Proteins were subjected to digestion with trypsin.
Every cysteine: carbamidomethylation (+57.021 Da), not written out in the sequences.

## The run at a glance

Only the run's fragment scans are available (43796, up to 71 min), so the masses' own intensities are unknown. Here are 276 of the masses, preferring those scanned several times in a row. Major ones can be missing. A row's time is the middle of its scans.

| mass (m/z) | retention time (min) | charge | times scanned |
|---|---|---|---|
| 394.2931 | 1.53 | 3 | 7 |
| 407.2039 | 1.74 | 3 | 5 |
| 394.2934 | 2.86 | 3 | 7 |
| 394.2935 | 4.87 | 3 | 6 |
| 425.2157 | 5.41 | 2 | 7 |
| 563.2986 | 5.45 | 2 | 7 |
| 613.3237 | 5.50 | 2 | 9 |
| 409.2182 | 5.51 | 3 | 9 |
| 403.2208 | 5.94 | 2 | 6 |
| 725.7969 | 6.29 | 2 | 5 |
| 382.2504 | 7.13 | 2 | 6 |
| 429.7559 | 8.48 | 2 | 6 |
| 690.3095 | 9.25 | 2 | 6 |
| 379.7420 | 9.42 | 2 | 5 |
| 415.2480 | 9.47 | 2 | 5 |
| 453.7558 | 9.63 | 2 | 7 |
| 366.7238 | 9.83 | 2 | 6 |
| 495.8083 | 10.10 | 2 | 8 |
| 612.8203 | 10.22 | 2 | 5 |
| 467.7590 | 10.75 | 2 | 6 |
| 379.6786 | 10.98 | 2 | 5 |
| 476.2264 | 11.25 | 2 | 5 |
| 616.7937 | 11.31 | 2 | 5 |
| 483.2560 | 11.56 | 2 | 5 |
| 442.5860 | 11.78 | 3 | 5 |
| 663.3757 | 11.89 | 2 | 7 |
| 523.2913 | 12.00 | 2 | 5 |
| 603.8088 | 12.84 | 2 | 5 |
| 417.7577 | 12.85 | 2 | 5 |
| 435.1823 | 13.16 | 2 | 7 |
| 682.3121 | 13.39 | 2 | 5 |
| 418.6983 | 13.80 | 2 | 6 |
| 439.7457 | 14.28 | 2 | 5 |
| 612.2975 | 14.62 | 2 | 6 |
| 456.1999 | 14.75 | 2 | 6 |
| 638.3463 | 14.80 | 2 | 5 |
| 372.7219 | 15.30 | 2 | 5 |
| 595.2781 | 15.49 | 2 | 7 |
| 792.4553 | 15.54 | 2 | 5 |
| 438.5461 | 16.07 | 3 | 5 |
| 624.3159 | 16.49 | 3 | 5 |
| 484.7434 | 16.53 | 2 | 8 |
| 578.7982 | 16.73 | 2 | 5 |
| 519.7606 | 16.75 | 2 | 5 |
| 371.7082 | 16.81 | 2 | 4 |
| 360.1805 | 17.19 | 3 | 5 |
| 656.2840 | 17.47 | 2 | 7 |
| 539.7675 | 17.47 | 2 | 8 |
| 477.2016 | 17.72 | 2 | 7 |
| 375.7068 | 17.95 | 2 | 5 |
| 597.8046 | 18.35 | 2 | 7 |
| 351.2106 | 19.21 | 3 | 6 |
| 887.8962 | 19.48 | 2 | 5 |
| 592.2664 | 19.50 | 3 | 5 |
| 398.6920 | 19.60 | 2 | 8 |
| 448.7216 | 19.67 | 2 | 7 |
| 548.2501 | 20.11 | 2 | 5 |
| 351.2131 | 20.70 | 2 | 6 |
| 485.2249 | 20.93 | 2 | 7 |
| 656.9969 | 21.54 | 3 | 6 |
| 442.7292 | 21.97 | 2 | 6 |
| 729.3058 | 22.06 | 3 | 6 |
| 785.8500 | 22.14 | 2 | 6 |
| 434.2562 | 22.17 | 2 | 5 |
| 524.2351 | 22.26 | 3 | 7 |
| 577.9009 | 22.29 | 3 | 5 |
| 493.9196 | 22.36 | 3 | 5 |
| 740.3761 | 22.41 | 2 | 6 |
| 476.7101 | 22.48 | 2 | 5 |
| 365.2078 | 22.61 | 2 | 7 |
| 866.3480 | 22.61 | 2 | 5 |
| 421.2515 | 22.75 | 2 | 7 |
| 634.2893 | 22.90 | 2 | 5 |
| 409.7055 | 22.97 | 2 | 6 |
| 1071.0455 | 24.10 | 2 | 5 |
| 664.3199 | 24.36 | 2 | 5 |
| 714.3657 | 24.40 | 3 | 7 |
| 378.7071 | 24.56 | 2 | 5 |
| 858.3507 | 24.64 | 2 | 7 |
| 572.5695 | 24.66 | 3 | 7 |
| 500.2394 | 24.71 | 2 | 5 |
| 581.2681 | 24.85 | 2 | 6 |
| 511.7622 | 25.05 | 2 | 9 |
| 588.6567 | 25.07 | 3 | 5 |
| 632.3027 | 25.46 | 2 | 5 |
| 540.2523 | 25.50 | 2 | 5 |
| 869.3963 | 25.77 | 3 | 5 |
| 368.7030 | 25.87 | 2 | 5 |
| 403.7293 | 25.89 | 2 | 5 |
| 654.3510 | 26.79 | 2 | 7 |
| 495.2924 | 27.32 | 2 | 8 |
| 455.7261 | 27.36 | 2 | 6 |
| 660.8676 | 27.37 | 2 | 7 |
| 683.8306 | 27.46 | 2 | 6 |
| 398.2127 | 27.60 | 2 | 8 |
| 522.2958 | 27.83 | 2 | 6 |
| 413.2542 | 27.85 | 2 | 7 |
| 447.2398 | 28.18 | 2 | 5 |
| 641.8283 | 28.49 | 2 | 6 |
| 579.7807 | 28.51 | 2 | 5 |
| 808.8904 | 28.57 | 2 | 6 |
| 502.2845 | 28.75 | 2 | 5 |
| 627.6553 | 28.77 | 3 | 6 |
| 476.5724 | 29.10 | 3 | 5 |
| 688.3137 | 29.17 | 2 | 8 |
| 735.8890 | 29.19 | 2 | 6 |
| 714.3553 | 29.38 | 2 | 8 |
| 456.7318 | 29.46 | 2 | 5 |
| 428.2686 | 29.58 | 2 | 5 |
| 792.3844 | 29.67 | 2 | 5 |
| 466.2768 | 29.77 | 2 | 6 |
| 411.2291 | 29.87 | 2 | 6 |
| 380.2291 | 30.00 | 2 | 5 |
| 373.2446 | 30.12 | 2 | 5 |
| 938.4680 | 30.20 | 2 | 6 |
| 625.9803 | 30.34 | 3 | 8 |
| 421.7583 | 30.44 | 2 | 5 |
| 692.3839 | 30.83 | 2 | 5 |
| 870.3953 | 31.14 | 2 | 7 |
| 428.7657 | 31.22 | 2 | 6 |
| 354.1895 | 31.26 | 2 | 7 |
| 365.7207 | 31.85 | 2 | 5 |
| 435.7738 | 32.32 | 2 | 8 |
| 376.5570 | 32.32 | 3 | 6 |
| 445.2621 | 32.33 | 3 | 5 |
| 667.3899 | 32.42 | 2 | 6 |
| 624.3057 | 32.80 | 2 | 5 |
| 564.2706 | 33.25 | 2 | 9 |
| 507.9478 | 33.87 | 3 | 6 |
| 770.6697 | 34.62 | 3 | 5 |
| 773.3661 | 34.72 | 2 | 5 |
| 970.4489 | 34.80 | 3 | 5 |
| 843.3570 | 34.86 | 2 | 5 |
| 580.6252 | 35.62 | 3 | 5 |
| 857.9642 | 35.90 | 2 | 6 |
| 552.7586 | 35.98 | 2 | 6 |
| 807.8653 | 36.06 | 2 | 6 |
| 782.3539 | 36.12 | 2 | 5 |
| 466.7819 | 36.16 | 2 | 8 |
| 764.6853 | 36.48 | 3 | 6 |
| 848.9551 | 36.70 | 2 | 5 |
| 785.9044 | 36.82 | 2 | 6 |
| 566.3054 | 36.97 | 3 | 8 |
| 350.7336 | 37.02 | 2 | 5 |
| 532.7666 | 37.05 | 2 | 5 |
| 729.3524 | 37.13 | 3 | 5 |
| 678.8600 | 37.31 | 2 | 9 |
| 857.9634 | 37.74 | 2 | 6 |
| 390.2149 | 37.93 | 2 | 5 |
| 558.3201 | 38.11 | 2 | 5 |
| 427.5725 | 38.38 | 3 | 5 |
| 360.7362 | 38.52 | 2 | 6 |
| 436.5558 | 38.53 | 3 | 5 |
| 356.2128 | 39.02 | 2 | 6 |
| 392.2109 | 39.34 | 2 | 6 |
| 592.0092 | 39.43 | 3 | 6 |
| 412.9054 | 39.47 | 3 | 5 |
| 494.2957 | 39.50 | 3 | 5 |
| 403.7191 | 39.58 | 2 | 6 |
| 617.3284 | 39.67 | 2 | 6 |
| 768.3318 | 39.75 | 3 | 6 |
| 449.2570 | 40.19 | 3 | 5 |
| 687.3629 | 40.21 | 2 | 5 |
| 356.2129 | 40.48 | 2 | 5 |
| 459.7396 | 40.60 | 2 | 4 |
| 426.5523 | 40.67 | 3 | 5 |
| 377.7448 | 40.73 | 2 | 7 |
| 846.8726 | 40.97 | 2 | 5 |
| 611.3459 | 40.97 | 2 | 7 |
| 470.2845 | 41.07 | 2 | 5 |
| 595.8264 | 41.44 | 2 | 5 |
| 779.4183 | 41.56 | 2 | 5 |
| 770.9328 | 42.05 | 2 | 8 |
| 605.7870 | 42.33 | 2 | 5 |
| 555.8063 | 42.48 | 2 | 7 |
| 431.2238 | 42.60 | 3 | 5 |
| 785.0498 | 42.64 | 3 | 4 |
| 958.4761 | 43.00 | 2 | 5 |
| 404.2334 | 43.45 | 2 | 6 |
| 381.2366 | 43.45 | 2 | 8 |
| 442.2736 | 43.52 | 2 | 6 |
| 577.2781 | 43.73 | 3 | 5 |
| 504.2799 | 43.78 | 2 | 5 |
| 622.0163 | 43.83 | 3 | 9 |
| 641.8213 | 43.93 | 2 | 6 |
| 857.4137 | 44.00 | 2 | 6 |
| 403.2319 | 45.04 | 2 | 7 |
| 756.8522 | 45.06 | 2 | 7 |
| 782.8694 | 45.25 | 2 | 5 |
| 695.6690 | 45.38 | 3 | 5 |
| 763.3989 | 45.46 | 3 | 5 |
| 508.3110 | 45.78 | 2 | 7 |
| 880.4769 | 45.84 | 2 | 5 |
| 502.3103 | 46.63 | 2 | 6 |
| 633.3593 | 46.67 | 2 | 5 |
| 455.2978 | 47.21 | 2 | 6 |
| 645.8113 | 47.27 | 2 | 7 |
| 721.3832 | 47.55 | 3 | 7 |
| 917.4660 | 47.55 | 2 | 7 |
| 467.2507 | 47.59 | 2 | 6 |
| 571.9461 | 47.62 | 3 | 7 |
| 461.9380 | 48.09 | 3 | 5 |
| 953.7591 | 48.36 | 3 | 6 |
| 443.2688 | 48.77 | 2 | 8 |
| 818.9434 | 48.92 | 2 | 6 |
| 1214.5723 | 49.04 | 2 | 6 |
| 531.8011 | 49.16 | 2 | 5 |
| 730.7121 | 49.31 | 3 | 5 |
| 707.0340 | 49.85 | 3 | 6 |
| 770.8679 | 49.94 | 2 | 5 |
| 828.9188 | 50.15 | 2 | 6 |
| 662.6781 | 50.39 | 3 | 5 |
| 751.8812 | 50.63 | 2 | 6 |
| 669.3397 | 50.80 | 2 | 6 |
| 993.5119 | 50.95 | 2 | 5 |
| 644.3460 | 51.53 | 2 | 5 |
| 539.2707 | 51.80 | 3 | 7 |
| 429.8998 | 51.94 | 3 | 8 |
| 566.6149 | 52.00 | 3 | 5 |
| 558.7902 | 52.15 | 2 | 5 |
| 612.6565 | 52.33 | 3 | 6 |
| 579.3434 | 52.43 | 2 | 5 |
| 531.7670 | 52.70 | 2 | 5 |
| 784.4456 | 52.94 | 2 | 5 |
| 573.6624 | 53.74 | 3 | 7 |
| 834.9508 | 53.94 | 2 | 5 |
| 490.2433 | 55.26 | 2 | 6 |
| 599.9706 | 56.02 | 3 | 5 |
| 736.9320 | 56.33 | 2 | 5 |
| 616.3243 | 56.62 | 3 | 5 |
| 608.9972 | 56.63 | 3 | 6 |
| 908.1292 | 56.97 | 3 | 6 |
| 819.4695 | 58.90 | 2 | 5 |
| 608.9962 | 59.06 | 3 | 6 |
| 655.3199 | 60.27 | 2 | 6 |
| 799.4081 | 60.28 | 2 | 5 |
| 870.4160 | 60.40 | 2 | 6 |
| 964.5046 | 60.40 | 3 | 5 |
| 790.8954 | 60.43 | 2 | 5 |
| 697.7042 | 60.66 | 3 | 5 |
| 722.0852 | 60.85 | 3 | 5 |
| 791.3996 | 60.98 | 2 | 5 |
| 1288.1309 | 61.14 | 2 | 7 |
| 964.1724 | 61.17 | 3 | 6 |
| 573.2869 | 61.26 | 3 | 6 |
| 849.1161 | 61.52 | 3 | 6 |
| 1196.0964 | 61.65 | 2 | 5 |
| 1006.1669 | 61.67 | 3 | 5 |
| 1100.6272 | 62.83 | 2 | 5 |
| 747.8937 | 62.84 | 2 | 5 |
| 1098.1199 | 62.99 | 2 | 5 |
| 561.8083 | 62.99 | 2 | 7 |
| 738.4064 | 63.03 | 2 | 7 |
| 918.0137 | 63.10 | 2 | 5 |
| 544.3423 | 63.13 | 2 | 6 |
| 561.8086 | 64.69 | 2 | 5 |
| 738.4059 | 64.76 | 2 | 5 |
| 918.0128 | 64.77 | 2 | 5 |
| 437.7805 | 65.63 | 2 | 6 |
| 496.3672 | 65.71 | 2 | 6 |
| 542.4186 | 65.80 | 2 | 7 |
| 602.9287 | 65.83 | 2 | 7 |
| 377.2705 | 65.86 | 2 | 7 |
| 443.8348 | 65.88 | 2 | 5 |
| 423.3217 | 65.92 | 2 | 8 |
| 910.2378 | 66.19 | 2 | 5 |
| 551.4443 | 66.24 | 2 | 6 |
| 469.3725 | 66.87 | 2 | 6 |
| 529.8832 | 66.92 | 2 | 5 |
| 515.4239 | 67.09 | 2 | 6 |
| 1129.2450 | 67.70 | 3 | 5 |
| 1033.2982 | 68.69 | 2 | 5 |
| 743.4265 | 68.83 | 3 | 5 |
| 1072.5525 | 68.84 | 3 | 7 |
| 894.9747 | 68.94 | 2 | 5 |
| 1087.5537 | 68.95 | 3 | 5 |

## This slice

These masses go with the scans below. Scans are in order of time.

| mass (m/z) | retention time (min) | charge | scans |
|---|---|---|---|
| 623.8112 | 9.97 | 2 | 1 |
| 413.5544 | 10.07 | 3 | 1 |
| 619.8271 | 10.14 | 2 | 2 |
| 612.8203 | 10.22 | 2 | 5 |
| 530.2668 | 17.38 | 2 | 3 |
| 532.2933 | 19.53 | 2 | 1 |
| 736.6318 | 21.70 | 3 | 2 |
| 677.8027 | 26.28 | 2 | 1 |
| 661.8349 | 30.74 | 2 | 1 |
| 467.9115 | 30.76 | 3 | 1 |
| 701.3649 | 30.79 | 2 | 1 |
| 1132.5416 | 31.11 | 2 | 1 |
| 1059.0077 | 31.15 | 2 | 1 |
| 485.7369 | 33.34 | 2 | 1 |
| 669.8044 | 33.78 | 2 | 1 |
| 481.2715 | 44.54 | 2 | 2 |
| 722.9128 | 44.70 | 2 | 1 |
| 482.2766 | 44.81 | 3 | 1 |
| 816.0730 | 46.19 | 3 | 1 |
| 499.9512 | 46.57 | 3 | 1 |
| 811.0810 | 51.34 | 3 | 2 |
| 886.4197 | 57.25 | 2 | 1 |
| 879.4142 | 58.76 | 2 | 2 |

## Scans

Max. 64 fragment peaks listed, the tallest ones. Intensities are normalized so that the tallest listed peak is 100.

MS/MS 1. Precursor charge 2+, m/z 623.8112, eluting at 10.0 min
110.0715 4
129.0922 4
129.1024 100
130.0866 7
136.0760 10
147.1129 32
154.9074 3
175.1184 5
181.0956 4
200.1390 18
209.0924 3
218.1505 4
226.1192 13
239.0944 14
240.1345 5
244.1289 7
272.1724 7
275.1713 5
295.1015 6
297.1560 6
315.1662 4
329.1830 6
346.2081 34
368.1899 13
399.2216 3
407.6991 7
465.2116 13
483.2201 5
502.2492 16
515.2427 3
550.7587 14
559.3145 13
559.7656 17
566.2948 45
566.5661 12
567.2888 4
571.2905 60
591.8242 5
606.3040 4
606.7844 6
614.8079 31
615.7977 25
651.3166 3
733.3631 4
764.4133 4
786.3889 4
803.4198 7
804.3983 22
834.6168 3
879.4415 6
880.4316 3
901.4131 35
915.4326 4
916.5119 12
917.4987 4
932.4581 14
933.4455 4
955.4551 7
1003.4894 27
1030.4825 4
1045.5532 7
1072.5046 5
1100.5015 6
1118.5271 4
First choice: DKAQAHIDAGAK with a sodium ion in place of a proton (+21.982 Da) (unlocalised) 0.90
Fragment matches:
- y(1), 147.1129
- y(2), 218.1505
- y(3), 275.1713
- y(4), 346.2081
- y(5), 483.2201
- y(7), 733.3631
- y(8), 804.3983
- y(9), 932.4581
- y(10), 1003.4894
- y(10)²⁺, 502.2492
- y(11)²⁺, 566.2948
- b(2), 244.1289
- b(3), 315.1662
- b(6), 651.3166
- b(7), 764.4133
- b(8), 901.4131
- b(10)²⁺, 515.2427
- b(11), 1100.5015
- b(11)²⁺, 550.7587
- y(1)-H2O, 129.1024
- y(1)-NH3, 130.0866
- y(2)-H2O, 200.1390
- y(4)-NH3, 329.1830
- y(5)-H2O, 465.2116
- y(8)-H2O, 786.3889
- y(9)-NH3, 915.4326
- b(2)-H2O, 226.1192
- b(3)-H2O, 297.1560
- precursor-H2O²⁺, 614.8079
- imm. H, 110.0715

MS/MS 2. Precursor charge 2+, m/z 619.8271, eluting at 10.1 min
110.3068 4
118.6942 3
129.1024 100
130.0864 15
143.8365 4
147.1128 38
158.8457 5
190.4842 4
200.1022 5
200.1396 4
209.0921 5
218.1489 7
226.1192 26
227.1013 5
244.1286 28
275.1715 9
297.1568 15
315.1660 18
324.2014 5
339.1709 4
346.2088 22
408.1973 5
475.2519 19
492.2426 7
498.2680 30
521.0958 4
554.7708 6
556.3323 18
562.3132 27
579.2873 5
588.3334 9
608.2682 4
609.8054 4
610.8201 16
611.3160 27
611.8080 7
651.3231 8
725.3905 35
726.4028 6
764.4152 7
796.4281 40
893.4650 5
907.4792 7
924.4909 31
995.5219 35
First choice: unknown

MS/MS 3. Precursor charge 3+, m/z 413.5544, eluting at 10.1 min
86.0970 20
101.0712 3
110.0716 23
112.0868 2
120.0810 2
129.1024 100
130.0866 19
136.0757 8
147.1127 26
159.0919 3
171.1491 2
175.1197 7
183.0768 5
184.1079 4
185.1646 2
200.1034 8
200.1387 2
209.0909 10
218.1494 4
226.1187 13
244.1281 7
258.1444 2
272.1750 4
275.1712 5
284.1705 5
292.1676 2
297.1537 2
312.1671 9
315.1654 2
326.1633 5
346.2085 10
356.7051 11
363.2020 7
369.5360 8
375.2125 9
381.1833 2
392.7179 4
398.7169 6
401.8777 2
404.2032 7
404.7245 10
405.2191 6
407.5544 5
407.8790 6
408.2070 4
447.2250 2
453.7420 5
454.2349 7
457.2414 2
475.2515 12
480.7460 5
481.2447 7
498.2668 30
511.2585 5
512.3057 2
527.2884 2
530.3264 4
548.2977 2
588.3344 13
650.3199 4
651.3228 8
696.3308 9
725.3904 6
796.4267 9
First choice: no peptide assigned

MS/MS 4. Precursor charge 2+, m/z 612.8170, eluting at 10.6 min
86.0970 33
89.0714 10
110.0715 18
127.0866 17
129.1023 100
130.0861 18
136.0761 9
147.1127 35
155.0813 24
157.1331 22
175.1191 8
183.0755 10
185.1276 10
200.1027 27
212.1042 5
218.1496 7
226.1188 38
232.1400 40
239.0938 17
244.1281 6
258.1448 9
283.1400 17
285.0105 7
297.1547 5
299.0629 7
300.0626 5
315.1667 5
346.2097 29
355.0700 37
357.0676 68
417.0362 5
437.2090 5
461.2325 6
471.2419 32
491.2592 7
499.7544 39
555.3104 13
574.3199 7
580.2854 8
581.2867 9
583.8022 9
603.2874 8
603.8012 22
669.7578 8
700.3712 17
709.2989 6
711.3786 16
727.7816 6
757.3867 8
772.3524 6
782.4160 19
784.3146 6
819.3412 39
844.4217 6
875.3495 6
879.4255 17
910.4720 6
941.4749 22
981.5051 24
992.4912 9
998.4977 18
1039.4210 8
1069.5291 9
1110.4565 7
Compared with scan 1, the neutral mass is about 21.99 Da lighter. The peaks in common include that scan's b(2), b(3), y(1), y(2) and y(4). Moved by the same mass: that scan's b(8) to 879.4255, y(5) to 461.2325, y(7) to 711.3786, y(8) to 782.4160, y(9) to 910.4720.
First choice: DKAQAHIDAGAK 0.90
Fragment matches:
- y(1), 147.1127
- y(2), 218.1496
- y(4), 346.2097
- y(5), 461.2325
- y(6), 574.3199
- y(7), 711.3786
- y(8), 782.4160
- y(9), 910.4720
- y(10), 981.5051
- y(10)²⁺, 491.2592
- y(11)²⁺, 555.3104
- b(2), 244.1281
- b(3), 315.1667
- b(8), 879.4255
- y(1)-H2O, 129.1023
- y(1)-NH3, 130.0861
- y(3)-NH3, 258.1448
- b(2)-H2O, 226.1188
- b(3)-H2O, 297.1547
- internal-AGA, 200.1027
- imm. L/I, 86.0970
- imm. H, 110.0715

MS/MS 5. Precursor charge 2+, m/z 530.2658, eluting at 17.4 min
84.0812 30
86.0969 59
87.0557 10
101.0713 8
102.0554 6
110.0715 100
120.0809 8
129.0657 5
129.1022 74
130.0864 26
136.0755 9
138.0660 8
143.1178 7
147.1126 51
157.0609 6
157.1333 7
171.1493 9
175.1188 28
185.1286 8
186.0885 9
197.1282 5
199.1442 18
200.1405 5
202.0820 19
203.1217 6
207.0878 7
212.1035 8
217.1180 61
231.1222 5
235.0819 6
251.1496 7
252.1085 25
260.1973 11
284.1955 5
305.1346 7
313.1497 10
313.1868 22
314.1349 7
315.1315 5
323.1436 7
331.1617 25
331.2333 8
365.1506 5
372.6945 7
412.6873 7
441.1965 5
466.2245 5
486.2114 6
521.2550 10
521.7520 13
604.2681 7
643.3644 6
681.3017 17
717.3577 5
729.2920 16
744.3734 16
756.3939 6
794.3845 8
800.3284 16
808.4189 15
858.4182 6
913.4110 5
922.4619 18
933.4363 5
First choice: none found

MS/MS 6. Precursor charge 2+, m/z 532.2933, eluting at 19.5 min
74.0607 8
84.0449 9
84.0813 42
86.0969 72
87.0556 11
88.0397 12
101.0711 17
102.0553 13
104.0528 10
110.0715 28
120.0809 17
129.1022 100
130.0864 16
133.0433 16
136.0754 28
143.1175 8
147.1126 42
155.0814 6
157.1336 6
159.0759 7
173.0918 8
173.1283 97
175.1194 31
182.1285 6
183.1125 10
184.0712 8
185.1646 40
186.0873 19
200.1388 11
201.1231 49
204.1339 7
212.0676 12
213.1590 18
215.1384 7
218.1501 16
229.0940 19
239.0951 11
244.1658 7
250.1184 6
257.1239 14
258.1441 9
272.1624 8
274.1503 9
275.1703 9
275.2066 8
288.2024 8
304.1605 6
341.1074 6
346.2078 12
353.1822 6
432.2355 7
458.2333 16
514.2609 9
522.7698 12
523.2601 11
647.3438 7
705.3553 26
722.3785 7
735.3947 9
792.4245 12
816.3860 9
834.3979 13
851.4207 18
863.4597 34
First choice: TVAGPFTDKK 0.98
Fragment matches:
- y(1), 147.1126
- y(2), 275.2066
- y(6), 735.3947
- y(7), 792.4245
- y(8), 863.4597
- y(8)²⁺, 432.2355
- b(2), 201.1231
- b(3), 272.1624
- y(1)-H2O, 129.1022
- y(1)-NH3, 130.0864
- b(2)-H2O, 183.1125
- a(1), 74.0607
- a(2), 173.1283
- a(3), 244.1658
- imm. K-NH3, 84.0813
- imm. D, 88.0397
- imm. F, 120.0809

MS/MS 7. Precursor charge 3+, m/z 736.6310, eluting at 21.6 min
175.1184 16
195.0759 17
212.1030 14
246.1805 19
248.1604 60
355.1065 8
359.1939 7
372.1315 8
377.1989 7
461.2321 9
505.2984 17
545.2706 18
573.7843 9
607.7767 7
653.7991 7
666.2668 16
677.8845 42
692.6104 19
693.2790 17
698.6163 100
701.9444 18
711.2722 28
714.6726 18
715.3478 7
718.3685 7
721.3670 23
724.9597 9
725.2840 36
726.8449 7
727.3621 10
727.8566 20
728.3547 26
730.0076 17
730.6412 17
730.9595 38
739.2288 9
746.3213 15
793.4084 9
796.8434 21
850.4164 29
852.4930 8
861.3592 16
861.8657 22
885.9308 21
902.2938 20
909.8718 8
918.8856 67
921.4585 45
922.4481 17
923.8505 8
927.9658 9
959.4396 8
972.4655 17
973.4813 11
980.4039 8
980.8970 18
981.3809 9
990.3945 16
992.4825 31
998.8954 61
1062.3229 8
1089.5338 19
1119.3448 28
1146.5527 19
First choice: unassigned

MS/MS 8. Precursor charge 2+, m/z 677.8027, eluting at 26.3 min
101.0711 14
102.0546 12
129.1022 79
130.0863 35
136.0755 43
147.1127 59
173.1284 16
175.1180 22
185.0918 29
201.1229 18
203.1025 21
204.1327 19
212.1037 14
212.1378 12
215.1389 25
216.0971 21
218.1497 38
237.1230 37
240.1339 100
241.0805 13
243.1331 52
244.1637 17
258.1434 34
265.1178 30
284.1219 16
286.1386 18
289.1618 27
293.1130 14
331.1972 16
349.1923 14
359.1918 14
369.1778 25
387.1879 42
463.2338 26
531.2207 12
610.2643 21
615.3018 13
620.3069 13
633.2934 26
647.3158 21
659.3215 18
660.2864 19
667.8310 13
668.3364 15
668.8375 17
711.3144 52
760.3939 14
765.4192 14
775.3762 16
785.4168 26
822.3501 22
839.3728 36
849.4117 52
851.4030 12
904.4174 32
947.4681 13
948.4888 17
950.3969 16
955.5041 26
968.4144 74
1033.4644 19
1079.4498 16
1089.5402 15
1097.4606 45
First choice: GSLEEQTM(+15.99)NMAK 0.99
Fragment matches:
- y(1), 147.1127
- y(2), 218.1497
- y(3), 349.1923
- y(4), 463.2338
- y(5), 610.2643
- y(6), 711.3144
- y(7), 839.3728
- y(8), 968.4144
- y(9), 1097.4606
- b(3), 258.1434
- b(4), 387.1879
- y(1)-H2O, 129.1022
- y(1)-NH3, 130.0863
- y(2)-NH3, 201.1229
- y(6)-CH4SO, 647.3158
- y(7)-CH4SO, 775.3762
- y(7)-NH3, 822.3501
- y(8)-CH4SO, 904.4174
- y(8)-H2O, 950.3969
- y(9)-CH4SO, 1033.4644
- y(9)-H2O, 1079.4498
- b(3)-H2O, 240.1339
- b(4)-H2O, 369.1778
- a(4), 359.1918
- internal-LE-CO, 215.1389
- internal-LE, 243.1331
- imm. Q, 101.0711
- imm. E, 102.0546

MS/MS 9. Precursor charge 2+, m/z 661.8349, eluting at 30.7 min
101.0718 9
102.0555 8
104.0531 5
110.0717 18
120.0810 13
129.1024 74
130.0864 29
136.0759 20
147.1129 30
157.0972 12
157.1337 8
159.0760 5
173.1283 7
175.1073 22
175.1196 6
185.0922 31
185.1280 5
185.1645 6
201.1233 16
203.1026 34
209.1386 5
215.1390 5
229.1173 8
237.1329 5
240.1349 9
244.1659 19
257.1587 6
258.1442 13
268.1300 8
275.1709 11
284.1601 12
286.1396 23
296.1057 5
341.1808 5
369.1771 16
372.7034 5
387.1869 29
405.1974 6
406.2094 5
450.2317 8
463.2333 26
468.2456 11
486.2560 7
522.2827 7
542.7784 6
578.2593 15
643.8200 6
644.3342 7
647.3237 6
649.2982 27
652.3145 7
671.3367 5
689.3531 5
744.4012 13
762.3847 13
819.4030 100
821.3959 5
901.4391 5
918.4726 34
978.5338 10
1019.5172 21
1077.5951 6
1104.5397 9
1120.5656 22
First choice: TTTTVGLADGMQK 0.99
Fragment matches:
- y(1), 147.1129
- y(2), 275.1709
- y(3), 406.2094
- y(4), 463.2333
- y(5), 578.2593
- y(6), 649.2982
- y(7), 762.3847
- y(8), 819.4030
- y(9), 918.4726
- y(10), 1019.5172
- y(11), 1120.5656
- b(2), 203.1026
- b(4), 405.1974
- y(1)-H2O, 129.1024
- y(1)-NH3, 130.0864
- y(2)-H2O, 257.1587
- y(2)-NH3, 258.1442
- y(9)-NH3, 901.4391
- b(2)-H2O, 185.0922
- b(3)-H2O, 286.1396
- b(4)-H2O, 387.1869
- b(5)-H2O, 486.2560
- a(2), 175.1073
- internal-VG, 157.0972
- internal-LA-CO, 157.1337
- internal-TV-CO, 173.1283
- internal-LA, 185.1280
- internal-TV, 201.1233
- imm. Q, 101.0718
- imm. M, 104.0531

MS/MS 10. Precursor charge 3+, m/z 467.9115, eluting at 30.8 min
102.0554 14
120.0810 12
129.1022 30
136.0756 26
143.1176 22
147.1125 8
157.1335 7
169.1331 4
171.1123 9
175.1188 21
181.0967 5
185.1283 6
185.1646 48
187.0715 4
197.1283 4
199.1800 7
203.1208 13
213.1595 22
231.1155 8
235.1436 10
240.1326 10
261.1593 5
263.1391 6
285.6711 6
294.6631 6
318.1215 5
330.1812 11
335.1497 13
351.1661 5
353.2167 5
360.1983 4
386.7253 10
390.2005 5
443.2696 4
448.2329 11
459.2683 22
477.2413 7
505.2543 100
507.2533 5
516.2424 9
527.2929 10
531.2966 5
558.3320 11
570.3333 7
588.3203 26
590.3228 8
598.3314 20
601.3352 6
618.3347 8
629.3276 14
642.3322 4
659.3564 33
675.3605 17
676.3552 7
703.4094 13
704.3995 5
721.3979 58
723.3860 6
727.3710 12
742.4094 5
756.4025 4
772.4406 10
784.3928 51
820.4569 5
First choice: ARELGAEGIGLCR 0.90
Fragment matches:
- y(1), 175.1188
- y(2), 335.1497
- y(3), 448.2329
- y(4), 505.2543
- y(5), 618.3347
- y(6), 675.3605
- b(5), 527.2929
- b(6), 598.3314
- b(7), 727.3710
- b(8), 784.3928
- y(2)-NH3, 318.1215
- a(6), 570.3333
- a(8), 756.4025
- imm. E, 102.0554

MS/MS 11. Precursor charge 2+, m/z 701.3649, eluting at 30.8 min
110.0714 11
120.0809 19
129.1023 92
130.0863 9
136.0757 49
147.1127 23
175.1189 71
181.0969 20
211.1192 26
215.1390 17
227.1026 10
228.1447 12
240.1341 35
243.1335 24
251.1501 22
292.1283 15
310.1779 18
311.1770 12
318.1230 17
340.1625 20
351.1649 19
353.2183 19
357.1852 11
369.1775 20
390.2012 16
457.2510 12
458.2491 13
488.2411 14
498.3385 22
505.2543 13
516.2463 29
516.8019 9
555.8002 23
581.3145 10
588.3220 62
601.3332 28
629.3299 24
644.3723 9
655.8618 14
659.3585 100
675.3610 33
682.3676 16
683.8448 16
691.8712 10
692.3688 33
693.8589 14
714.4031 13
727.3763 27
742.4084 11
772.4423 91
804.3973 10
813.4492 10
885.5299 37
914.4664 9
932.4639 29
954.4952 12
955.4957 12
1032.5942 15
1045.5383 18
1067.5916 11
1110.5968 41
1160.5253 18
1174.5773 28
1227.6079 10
The same neutral mass as scan 10, in a different charge state and at about the same time. Recurring here: that scan's b(7), y(1), y(4) and y(6).
First choice: ARELGAEGIGLCR 0.99
Fragment matches:
- y(1), 175.1189
- y(4), 505.2543
- y(6), 675.3610
- y(7), 804.3973
- y(9), 932.4639
- y(10), 1045.5383
- y(11), 1174.5773
- b(2), 228.1447
- b(3), 357.1852
- b(7), 727.3763
- b(10), 954.4952
- b(11), 1067.5916
- b(12), 1227.6079
- y(2)-NH3, 318.1230
- y(9)-H2O, 914.4664
- b(2)-NH3, 211.1192
- b(3)-NH3, 340.1625
- b(6)-NH3, 581.3145
- precursor-H2O²⁺, 692.3688
- b(10) isotope, 955.4957

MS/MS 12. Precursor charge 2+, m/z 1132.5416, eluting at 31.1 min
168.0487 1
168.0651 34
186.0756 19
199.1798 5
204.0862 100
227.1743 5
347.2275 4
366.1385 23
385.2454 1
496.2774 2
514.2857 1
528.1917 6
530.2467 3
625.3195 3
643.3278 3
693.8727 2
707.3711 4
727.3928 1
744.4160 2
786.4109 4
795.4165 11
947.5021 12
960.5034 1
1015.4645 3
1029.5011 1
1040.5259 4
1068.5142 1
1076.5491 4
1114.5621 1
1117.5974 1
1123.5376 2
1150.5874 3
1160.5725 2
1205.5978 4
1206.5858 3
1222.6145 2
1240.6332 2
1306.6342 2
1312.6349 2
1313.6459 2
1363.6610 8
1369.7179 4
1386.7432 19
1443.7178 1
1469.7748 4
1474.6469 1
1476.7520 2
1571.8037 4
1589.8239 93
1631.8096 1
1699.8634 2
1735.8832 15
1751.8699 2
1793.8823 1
First choice: ILGTEEPSN(+876.32)VTVK with an M+1 precursor 0.90
Fragment matches:
- y(3), 347.2275
- y(7), 744.4160
- y(11), 1160.5725
- b(2), 227.1743
- b(4), 385.2454
- b(5), 514.2857
- b(6), 643.3278
- b(10), 1040.5259
- b(12), 1240.6332
- y(7)-NH3, 727.3928
- b(5)-H2O, 496.2774
- b(6)-H2O, 625.3195
- b(12)-H2O, 1222.6145
- a(2), 199.1798
- HexNAc-2H2O oxonium, 168.0651
- HexNAc-H2O oxonium, 186.0756
- HexNAc oxonium, 204.0862
- HexHexNAc oxonium, 366.1385
- Hex2HexNAc oxonium, 528.1917
- Y0²⁺, 693.8727
- Y1²⁺, 795.4165
- Y0, 1386.7432
- Y1, 1589.8239
- Y1+Fuc, 1735.8832

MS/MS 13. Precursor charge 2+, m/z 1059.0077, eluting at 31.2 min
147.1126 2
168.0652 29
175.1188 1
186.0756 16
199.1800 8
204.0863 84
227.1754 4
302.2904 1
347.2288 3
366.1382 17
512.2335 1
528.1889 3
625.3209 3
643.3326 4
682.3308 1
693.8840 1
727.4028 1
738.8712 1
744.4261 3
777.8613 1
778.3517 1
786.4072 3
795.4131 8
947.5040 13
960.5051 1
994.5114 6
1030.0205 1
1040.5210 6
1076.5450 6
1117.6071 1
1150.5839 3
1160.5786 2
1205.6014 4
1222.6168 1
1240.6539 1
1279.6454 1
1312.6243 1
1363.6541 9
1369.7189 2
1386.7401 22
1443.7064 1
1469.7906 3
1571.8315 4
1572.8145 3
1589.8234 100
First choice: ILGTEEPSN(+730.26)VTVK 0.90
Fragment matches:
- y(1), 147.1126
- y(3), 347.2288
- y(7), 744.4261
- y(11), 1160.5786
- b(2), 227.1754
- b(6), 643.3326
- b(10), 1040.5210
- b(12), 1240.6539
- y(7)-NH3, 727.4028
- b(6)-H2O, 625.3209
- a(2), 199.1800
- HexNAc-2H2O oxonium, 168.0652
- HexNAc-H2O oxonium, 186.0756
- HexNAc oxonium, 204.0863
- HexHexNAc oxonium, 366.1382
- Hex2HexNAc oxonium, 528.1889
- Y0²⁺, 693.8840
- Y1²⁺, 795.4131
- Y0, 1386.7401
- Y1, 1589.8234

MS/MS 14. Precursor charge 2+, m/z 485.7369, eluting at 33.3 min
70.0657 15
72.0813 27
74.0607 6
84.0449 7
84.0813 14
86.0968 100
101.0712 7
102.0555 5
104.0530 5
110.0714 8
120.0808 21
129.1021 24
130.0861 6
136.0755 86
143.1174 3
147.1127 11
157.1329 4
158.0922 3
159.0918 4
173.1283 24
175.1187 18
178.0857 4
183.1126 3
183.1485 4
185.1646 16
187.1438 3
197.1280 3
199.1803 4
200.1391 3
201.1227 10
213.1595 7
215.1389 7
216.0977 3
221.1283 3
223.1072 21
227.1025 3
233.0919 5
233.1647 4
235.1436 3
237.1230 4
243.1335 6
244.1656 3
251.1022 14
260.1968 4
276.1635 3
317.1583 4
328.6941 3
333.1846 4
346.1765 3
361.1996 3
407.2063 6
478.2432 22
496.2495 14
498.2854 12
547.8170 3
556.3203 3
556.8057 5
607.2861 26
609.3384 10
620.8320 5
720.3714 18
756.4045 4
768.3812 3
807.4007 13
First choice: YSIEAMTR 0.99
Fragment matches:
- y(1), 175.1187
- y(2), 276.1635
- y(3), 407.2063
- y(4), 478.2432
- y(5), 607.2861
- y(6), 720.3714
- y(7), 807.4007
- b(2), 251.1022
- y(1)-NH3, 158.0922
- b(2)-H2O, 233.0919
- b(3)-H2O, 346.1765
- a(2), 223.1072
- internal-SI-CO, 173.1283
- internal-SI-H2O, 183.1126
- internal-SI, 201.1227
- internal-IE-CO, 215.1389
- internal-IE, 243.1335
- imm. T, 74.0607
- imm. E-H2O, 84.0449
- imm. L/I, 86.0968
- imm. E, 102.0555
- imm. M, 104.0530
- imm. Y, 136.0755

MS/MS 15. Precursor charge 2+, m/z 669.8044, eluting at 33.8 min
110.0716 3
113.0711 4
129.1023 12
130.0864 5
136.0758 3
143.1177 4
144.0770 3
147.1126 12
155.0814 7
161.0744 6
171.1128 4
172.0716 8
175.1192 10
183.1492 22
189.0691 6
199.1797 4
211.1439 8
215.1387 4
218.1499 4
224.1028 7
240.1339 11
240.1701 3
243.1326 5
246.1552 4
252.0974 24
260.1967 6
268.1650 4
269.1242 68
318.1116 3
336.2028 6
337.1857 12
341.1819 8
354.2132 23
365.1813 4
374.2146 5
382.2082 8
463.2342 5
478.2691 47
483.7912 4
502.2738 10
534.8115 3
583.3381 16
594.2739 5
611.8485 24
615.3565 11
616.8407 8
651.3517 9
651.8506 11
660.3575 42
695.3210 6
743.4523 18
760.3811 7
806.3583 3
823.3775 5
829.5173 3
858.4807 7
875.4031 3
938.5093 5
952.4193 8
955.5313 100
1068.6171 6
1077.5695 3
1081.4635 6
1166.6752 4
Against scan 8, this peptide measures about 16.00 Da lighter. Recurring here: that scan's y(1), y(2) and y(4). Moved by the same mass: that scan's y(5) to 594.2739, y(6) to 695.3210, y(7) to 823.3775, y(8) to 952.4193, y(9) to 1081.4635.
First choice: GSLEEQTMNMAK 0.90
Fragment matches:
- y(1), 147.1126
- y(2), 218.1499
- y(4), 463.2342
- y(5), 594.2739
- y(6), 695.3210
- y(7), 823.3775
- y(8), 952.4193
- y(9), 1081.4635
- y(1)-H2O, 129.1023
- y(1)-NH3, 130.0864
- y(7)-NH3, 806.3583
- b(3)-H2O, 240.1339

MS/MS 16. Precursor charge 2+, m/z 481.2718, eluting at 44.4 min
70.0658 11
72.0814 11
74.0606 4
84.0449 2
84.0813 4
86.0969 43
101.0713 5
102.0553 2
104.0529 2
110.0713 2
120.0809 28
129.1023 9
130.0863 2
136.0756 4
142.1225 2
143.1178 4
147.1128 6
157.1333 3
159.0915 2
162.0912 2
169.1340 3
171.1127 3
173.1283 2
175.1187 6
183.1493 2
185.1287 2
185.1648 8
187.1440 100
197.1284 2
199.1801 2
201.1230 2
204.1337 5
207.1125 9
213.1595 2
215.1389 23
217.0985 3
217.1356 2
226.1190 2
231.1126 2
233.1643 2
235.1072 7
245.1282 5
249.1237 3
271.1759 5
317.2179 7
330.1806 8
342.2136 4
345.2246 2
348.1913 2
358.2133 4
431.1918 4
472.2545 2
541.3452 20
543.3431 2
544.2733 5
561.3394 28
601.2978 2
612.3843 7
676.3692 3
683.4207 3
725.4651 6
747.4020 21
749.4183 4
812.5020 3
First choice: TIADPFLGK 0.80 / TIADPFIGK 0.20
The I/L forms fit the peaks equally well.
Fragment matches, taking the likeliest candidate:
- y(1), 147.1128
- y(2), 204.1337
- y(3), 317.2179
- y(5), 561.3394
- y(6), 676.3692
- y(7), 747.4020
- b(2), 215.1389
- y(1)-H2O, 129.1023
- y(1)-NH3, 130.0863
- b(2)-H2O, 197.1284
- a(1), 74.0606
- a(2), 187.1440
- internal-LG-CO, 143.1178
- internal-IA-CO, 157.1333
- internal-LG, 171.1127
- internal-IA, 185.1287
- internal-PF-CO, 217.1356
- internal-PF, 245.1282
- internal-PFL, 358.2133
- internal-ADPF, 431.1918
- imm. P, 70.0658
- imm. K-NH3, 84.0813
- imm. L/I, 86.0969
- imm. F, 120.0809

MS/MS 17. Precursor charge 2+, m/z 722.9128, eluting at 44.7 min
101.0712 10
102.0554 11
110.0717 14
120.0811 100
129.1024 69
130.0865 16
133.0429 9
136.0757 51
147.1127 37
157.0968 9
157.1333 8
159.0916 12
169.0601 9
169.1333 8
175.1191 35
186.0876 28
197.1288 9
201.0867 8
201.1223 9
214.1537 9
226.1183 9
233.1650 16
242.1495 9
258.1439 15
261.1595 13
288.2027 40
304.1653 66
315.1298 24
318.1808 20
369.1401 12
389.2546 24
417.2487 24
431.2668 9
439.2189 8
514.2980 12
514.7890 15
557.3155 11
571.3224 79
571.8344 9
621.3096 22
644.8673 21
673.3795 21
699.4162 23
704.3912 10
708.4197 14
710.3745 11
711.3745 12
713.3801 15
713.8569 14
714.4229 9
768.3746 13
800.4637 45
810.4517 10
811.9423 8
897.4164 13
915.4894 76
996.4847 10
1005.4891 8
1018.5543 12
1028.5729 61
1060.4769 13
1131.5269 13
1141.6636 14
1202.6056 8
First choice: VGFLLDTKGPEIR 0.99
Fragment matches:
- y(1), 175.1191
- y(2), 288.2027
- y(4), 514.2980
- y(5), 571.3224
- y(6), 699.4162
- y(7), 800.4637
- y(8), 915.4894
- y(10), 1141.6636
- y(11)²⁺, 644.8673
- y(12)²⁺, 673.3795
- b(2), 157.0968
- b(3), 304.1653
- b(4), 417.2487
- b(10), 1028.5729
- b(10)²⁺, 514.7890
- a(2), 129.1024
- a(4), 389.2546
- internal-FL-CO, 233.1650
- internal-FL, 261.1595
- internal-GFL, 318.1808
- internal-GFLL, 431.2668
- imm. E, 102.0554
- imm. F, 120.0811
Likely also present: ANEAYEFPMM(+15.99)VK [z=2] - y(1) 147.1127, b(2) 186.0876, b(3) 315.1298, y(5) 621.3096, y(6) 768.3746, y(7) 897.4164, y(8) 1060.4769, y(9) 1131.5269

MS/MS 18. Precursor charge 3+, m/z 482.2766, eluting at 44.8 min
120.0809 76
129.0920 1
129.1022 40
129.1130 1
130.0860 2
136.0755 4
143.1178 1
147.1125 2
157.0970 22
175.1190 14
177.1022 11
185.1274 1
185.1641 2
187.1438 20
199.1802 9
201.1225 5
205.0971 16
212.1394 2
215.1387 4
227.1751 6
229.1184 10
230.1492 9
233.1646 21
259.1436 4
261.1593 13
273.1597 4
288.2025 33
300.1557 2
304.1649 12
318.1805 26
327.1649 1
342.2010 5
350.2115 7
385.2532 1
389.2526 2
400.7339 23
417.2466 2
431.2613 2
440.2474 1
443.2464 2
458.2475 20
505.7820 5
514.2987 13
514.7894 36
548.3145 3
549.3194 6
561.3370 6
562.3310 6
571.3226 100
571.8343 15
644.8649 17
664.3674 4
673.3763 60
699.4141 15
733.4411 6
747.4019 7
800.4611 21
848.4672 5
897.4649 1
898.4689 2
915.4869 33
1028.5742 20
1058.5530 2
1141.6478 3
The same neutral mass as scan 17, at another charge and at about the same time. Recurring here: scan 17's y(4), y(5), y(6), y(7), y(8), y(10), y(11)²⁺ and y(12)²⁺.
First choice: VGFLLDTKGPEIR 0.99
Fragment matches:
- y(1), 175.1190
- y(2), 288.2025
- y(4), 514.2987
- y(5), 571.3226
- y(6), 699.4141
- y(6)²⁺, 350.2115
- y(7), 800.4611
- y(7)²⁺, 400.7339
- y(8), 915.4869
- y(8)²⁺, 458.2475
- y(10), 1141.6478
- y(11)²⁺, 644.8649
- y(12)²⁺, 673.3763
- b(2), 157.0970
- b(3), 304.1649
- b(4), 417.2466
- b(10), 1028.5742
- b(10)²⁺, 514.7894
- y(8)-NH3, 898.4689
- y(10)-H2O²⁺, 562.3310
- y(12)-H2O²⁺, 664.3674
- b(10)-H2O²⁺, 505.7820
- a(2), 129.1022
- a(4), 389.2526
- internal-GF-CO, 177.1022
- internal-LL-CO, 199.1802
- internal-LD-CO, 201.1225
- internal-GF, 205.0971
- internal-TK-H2O, 212.1394
- internal-LL, 227.1751
- internal-LD, 229.1184
- internal-TK, 230.1492
- internal-FL-CO, 233.1646
- internal-FL, 261.1593
- internal-GFL, 318.1805
- internal-LLD, 342.2010
- internal-GFLL, 431.2613
- internal-LLDT, 443.2464
- imm. F, 120.0809
- imm. R, 129.1130

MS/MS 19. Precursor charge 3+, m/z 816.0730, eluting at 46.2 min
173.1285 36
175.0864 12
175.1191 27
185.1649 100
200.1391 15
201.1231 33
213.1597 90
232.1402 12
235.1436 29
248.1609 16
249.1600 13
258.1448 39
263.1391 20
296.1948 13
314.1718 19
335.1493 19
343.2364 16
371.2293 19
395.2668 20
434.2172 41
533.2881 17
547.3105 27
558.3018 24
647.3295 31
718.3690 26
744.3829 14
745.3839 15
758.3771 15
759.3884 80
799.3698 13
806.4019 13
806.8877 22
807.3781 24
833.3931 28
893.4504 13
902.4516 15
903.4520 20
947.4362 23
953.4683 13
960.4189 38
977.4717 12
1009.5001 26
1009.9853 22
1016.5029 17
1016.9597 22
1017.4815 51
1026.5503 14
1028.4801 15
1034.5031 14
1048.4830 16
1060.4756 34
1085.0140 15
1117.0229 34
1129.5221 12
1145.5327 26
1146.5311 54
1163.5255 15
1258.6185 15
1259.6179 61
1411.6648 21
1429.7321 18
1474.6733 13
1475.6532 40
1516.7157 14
First choice: LVLSLGYSHPVEM(+15.99)EDPDGIETK with an M+1 precursor 0.80 / LVLSLGYSHPVEM(+15.99)EDPEGLESK with an M+1 precursor 0.05
The fragments do not clearly separate these candidates.
Fragment matches, taking the likeliest candidate:
- y(2), 248.1609
- y(5), 547.3105
- y(7), 759.3884
- y(13), 1475.6532
- y(17)²⁺, 960.4189
- y(18)²⁺, 1016.9597
- y(19)²⁺, 1060.4756
- y(20)²⁺, 1117.0229
- b(2), 213.1597
- y(13)-CH4SO, 1411.6648
- y(19)-CH4SO²⁺, 1028.4801
- y(20)-CH4SO²⁺, 1085.0140
- b(4)-H2O, 395.2668
- a(2), 185.1649
- internal-SLG, 258.1448
- internal-LSLG, 371.2293

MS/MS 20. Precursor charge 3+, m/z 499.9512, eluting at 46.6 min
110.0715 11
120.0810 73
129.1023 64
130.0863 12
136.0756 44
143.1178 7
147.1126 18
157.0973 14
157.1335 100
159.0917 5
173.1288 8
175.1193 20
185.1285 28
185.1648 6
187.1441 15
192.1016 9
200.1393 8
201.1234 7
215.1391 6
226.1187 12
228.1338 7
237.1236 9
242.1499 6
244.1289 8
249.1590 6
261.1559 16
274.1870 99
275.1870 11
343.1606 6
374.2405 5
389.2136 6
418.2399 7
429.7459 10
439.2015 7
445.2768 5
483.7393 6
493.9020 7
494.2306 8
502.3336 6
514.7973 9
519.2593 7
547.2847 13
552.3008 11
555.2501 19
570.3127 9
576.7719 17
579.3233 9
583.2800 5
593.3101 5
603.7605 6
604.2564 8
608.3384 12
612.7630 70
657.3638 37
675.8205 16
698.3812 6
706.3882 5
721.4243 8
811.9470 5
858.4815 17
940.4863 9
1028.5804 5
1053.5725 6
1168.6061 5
First choice: ALGVEGIHLYALNK 0.99
Fragment matches:
- y(1), 147.1126
- y(2), 261.1559
- y(3), 374.2405
- y(4), 445.2768
- y(5), 608.3384
- y(6), 721.4243
- y(7), 858.4815
- y(7)²⁺, 429.7459
- y(9), 1028.5804
- y(9)²⁺, 514.7973
- y(10)²⁺, 579.3233
- y(12)²⁺, 657.3638
- b(2), 185.1285
- b(3), 242.1499
- b(8)²⁺, 389.2136
- b(10), 1053.5725
- y(1)-H2O, 129.1023
- y(1)-NH3, 130.0863
- y(2)-NH3, 244.1289
- y(10)-H2O²⁺, 570.3127
- a(2), 157.1335
- internal-GVEG, 343.1606
- imm. H, 110.0715
- imm. Y, 136.0756

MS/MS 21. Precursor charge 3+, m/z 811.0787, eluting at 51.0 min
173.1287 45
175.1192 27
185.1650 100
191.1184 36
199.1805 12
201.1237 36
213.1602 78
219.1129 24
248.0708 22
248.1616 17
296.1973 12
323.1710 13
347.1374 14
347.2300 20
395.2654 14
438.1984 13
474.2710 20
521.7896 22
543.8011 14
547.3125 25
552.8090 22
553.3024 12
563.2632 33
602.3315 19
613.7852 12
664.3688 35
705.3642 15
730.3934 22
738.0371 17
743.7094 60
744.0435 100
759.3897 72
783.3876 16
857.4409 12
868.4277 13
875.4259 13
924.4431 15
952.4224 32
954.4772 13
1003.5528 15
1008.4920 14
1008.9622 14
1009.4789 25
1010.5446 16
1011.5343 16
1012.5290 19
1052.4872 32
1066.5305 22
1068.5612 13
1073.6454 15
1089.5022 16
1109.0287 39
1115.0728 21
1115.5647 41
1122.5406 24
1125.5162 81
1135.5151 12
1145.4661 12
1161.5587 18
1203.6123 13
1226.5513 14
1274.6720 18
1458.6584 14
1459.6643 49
First choice: LVLSLGYSHPVEMEDPDGIETK with an M+2 precursor 0.90
Fragment matches:
- y(2), 248.1616
- y(5), 547.3125
- y(7), 759.3897
- y(13), 1459.6643
- y(17)²⁺, 952.4224
- y(18)²⁺, 1008.9622
- y(19)²⁺, 1052.4872
- y(20)²⁺, 1109.0287
- b(2), 213.1602
- b(4)-H2O, 395.2654
- b(16)-H2O²⁺, 875.4259
- a(2), 185.1650

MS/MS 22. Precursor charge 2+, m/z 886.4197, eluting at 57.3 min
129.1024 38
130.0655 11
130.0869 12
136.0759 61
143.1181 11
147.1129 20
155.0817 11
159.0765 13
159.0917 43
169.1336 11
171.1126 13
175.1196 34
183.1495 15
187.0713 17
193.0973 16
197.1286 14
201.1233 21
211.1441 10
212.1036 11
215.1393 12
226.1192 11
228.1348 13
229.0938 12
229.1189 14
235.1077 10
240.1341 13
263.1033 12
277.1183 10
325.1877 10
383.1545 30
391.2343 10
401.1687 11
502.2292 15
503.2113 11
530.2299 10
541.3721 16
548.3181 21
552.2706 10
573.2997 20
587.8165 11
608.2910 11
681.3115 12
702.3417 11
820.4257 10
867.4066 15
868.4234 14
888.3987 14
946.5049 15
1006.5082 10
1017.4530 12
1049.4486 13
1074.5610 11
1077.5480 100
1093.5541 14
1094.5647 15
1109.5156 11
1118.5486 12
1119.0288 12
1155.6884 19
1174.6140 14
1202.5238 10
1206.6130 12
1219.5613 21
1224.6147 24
First choice: no reliable match

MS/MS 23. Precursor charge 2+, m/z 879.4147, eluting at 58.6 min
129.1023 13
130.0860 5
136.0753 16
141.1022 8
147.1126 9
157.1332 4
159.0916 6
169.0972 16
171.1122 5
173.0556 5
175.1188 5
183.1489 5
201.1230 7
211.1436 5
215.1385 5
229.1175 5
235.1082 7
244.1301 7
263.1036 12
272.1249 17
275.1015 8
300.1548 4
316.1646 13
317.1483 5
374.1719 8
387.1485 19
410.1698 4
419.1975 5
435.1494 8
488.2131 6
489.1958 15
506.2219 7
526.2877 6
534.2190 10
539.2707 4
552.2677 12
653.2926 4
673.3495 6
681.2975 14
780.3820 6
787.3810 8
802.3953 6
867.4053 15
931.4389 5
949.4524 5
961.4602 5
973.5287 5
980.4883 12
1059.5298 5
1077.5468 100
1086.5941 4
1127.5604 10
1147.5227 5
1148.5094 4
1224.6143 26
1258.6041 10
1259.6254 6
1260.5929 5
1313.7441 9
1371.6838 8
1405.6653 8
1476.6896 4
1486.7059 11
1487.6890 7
First choice: DGVDFFPLSVEFEEK 0.99
Fragment matches:
- y(1), 147.1126
- y(4), 552.2677
- y(6), 780.3820
- y(7), 867.4053
- y(8), 980.4883
- y(9), 1077.5468
- y(9)²⁺, 539.2707
- y(10), 1224.6143
- y(11), 1371.6838
- y(12), 1486.7059
- b(2), 173.0556
- b(3), 272.1249
- b(4), 387.1485
- b(5), 534.2190
- b(6), 681.2975
- y(1)-H2O, 129.1023
- y(1)-NH3, 130.0860
- b(10)-H2O, 1059.5298
- a(3), 244.1301
- a(5), 506.2219
- a(6), 653.2926
- internal-PL-CO, 183.1489
- internal-LS, 201.1230
- internal-PL, 211.1436
- internal-VE, 229.1175
- internal-DF-CO, 235.1082
- internal-DF, 263.1036
- internal-DFF, 410.1698
- internal-PLSVE, 526.2877

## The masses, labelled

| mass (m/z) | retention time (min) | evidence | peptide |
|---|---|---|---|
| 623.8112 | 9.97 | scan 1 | DKAQAHIDAGAK plus a sodium ion in place of a proton (+21.982 Da), site not determined |
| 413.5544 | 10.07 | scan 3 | unlabelled |
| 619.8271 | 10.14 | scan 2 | unlabelled |
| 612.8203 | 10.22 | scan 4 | DKAQAHIDAGAK |
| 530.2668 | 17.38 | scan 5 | unlabelled |
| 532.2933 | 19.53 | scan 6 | TVAGPFTDKK |
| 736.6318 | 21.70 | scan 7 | unlabelled |
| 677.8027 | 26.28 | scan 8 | GSLEEQTM(+15.99)NMAK |
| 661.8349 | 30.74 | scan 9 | TTTTVGLADGMQK |
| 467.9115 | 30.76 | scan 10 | ARELGAEGIGLCR |
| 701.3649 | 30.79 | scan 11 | ARELGAEGIGLCR |
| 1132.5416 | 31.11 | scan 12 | ILGTEEPSN(+876.32)VTVK with an M+1 precursor |
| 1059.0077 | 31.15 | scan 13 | ILGTEEPSN(+730.26)VTVK |
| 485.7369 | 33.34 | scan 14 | YSIEAMTR |
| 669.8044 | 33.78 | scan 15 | GSLEEQTMNMAK |
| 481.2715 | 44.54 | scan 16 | TIADPFLGK (I or L uncertain) |
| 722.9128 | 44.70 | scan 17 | VGFLLDTKGPEIR |
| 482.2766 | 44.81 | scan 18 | VGFLLDTKGPEIR |
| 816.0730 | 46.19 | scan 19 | LVLSLGYSHPVEM(+15.99)EDPDGIETK with an M+1 precursor (uncertain) |
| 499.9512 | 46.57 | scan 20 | ALGVEGIHLYALNK |
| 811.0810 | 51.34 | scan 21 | LVLSLGYSHPVEMEDPDGIETK with an M+2 precursor |
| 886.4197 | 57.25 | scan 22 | unlabelled |
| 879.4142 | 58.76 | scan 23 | DGVDFFPLSVEFEEK |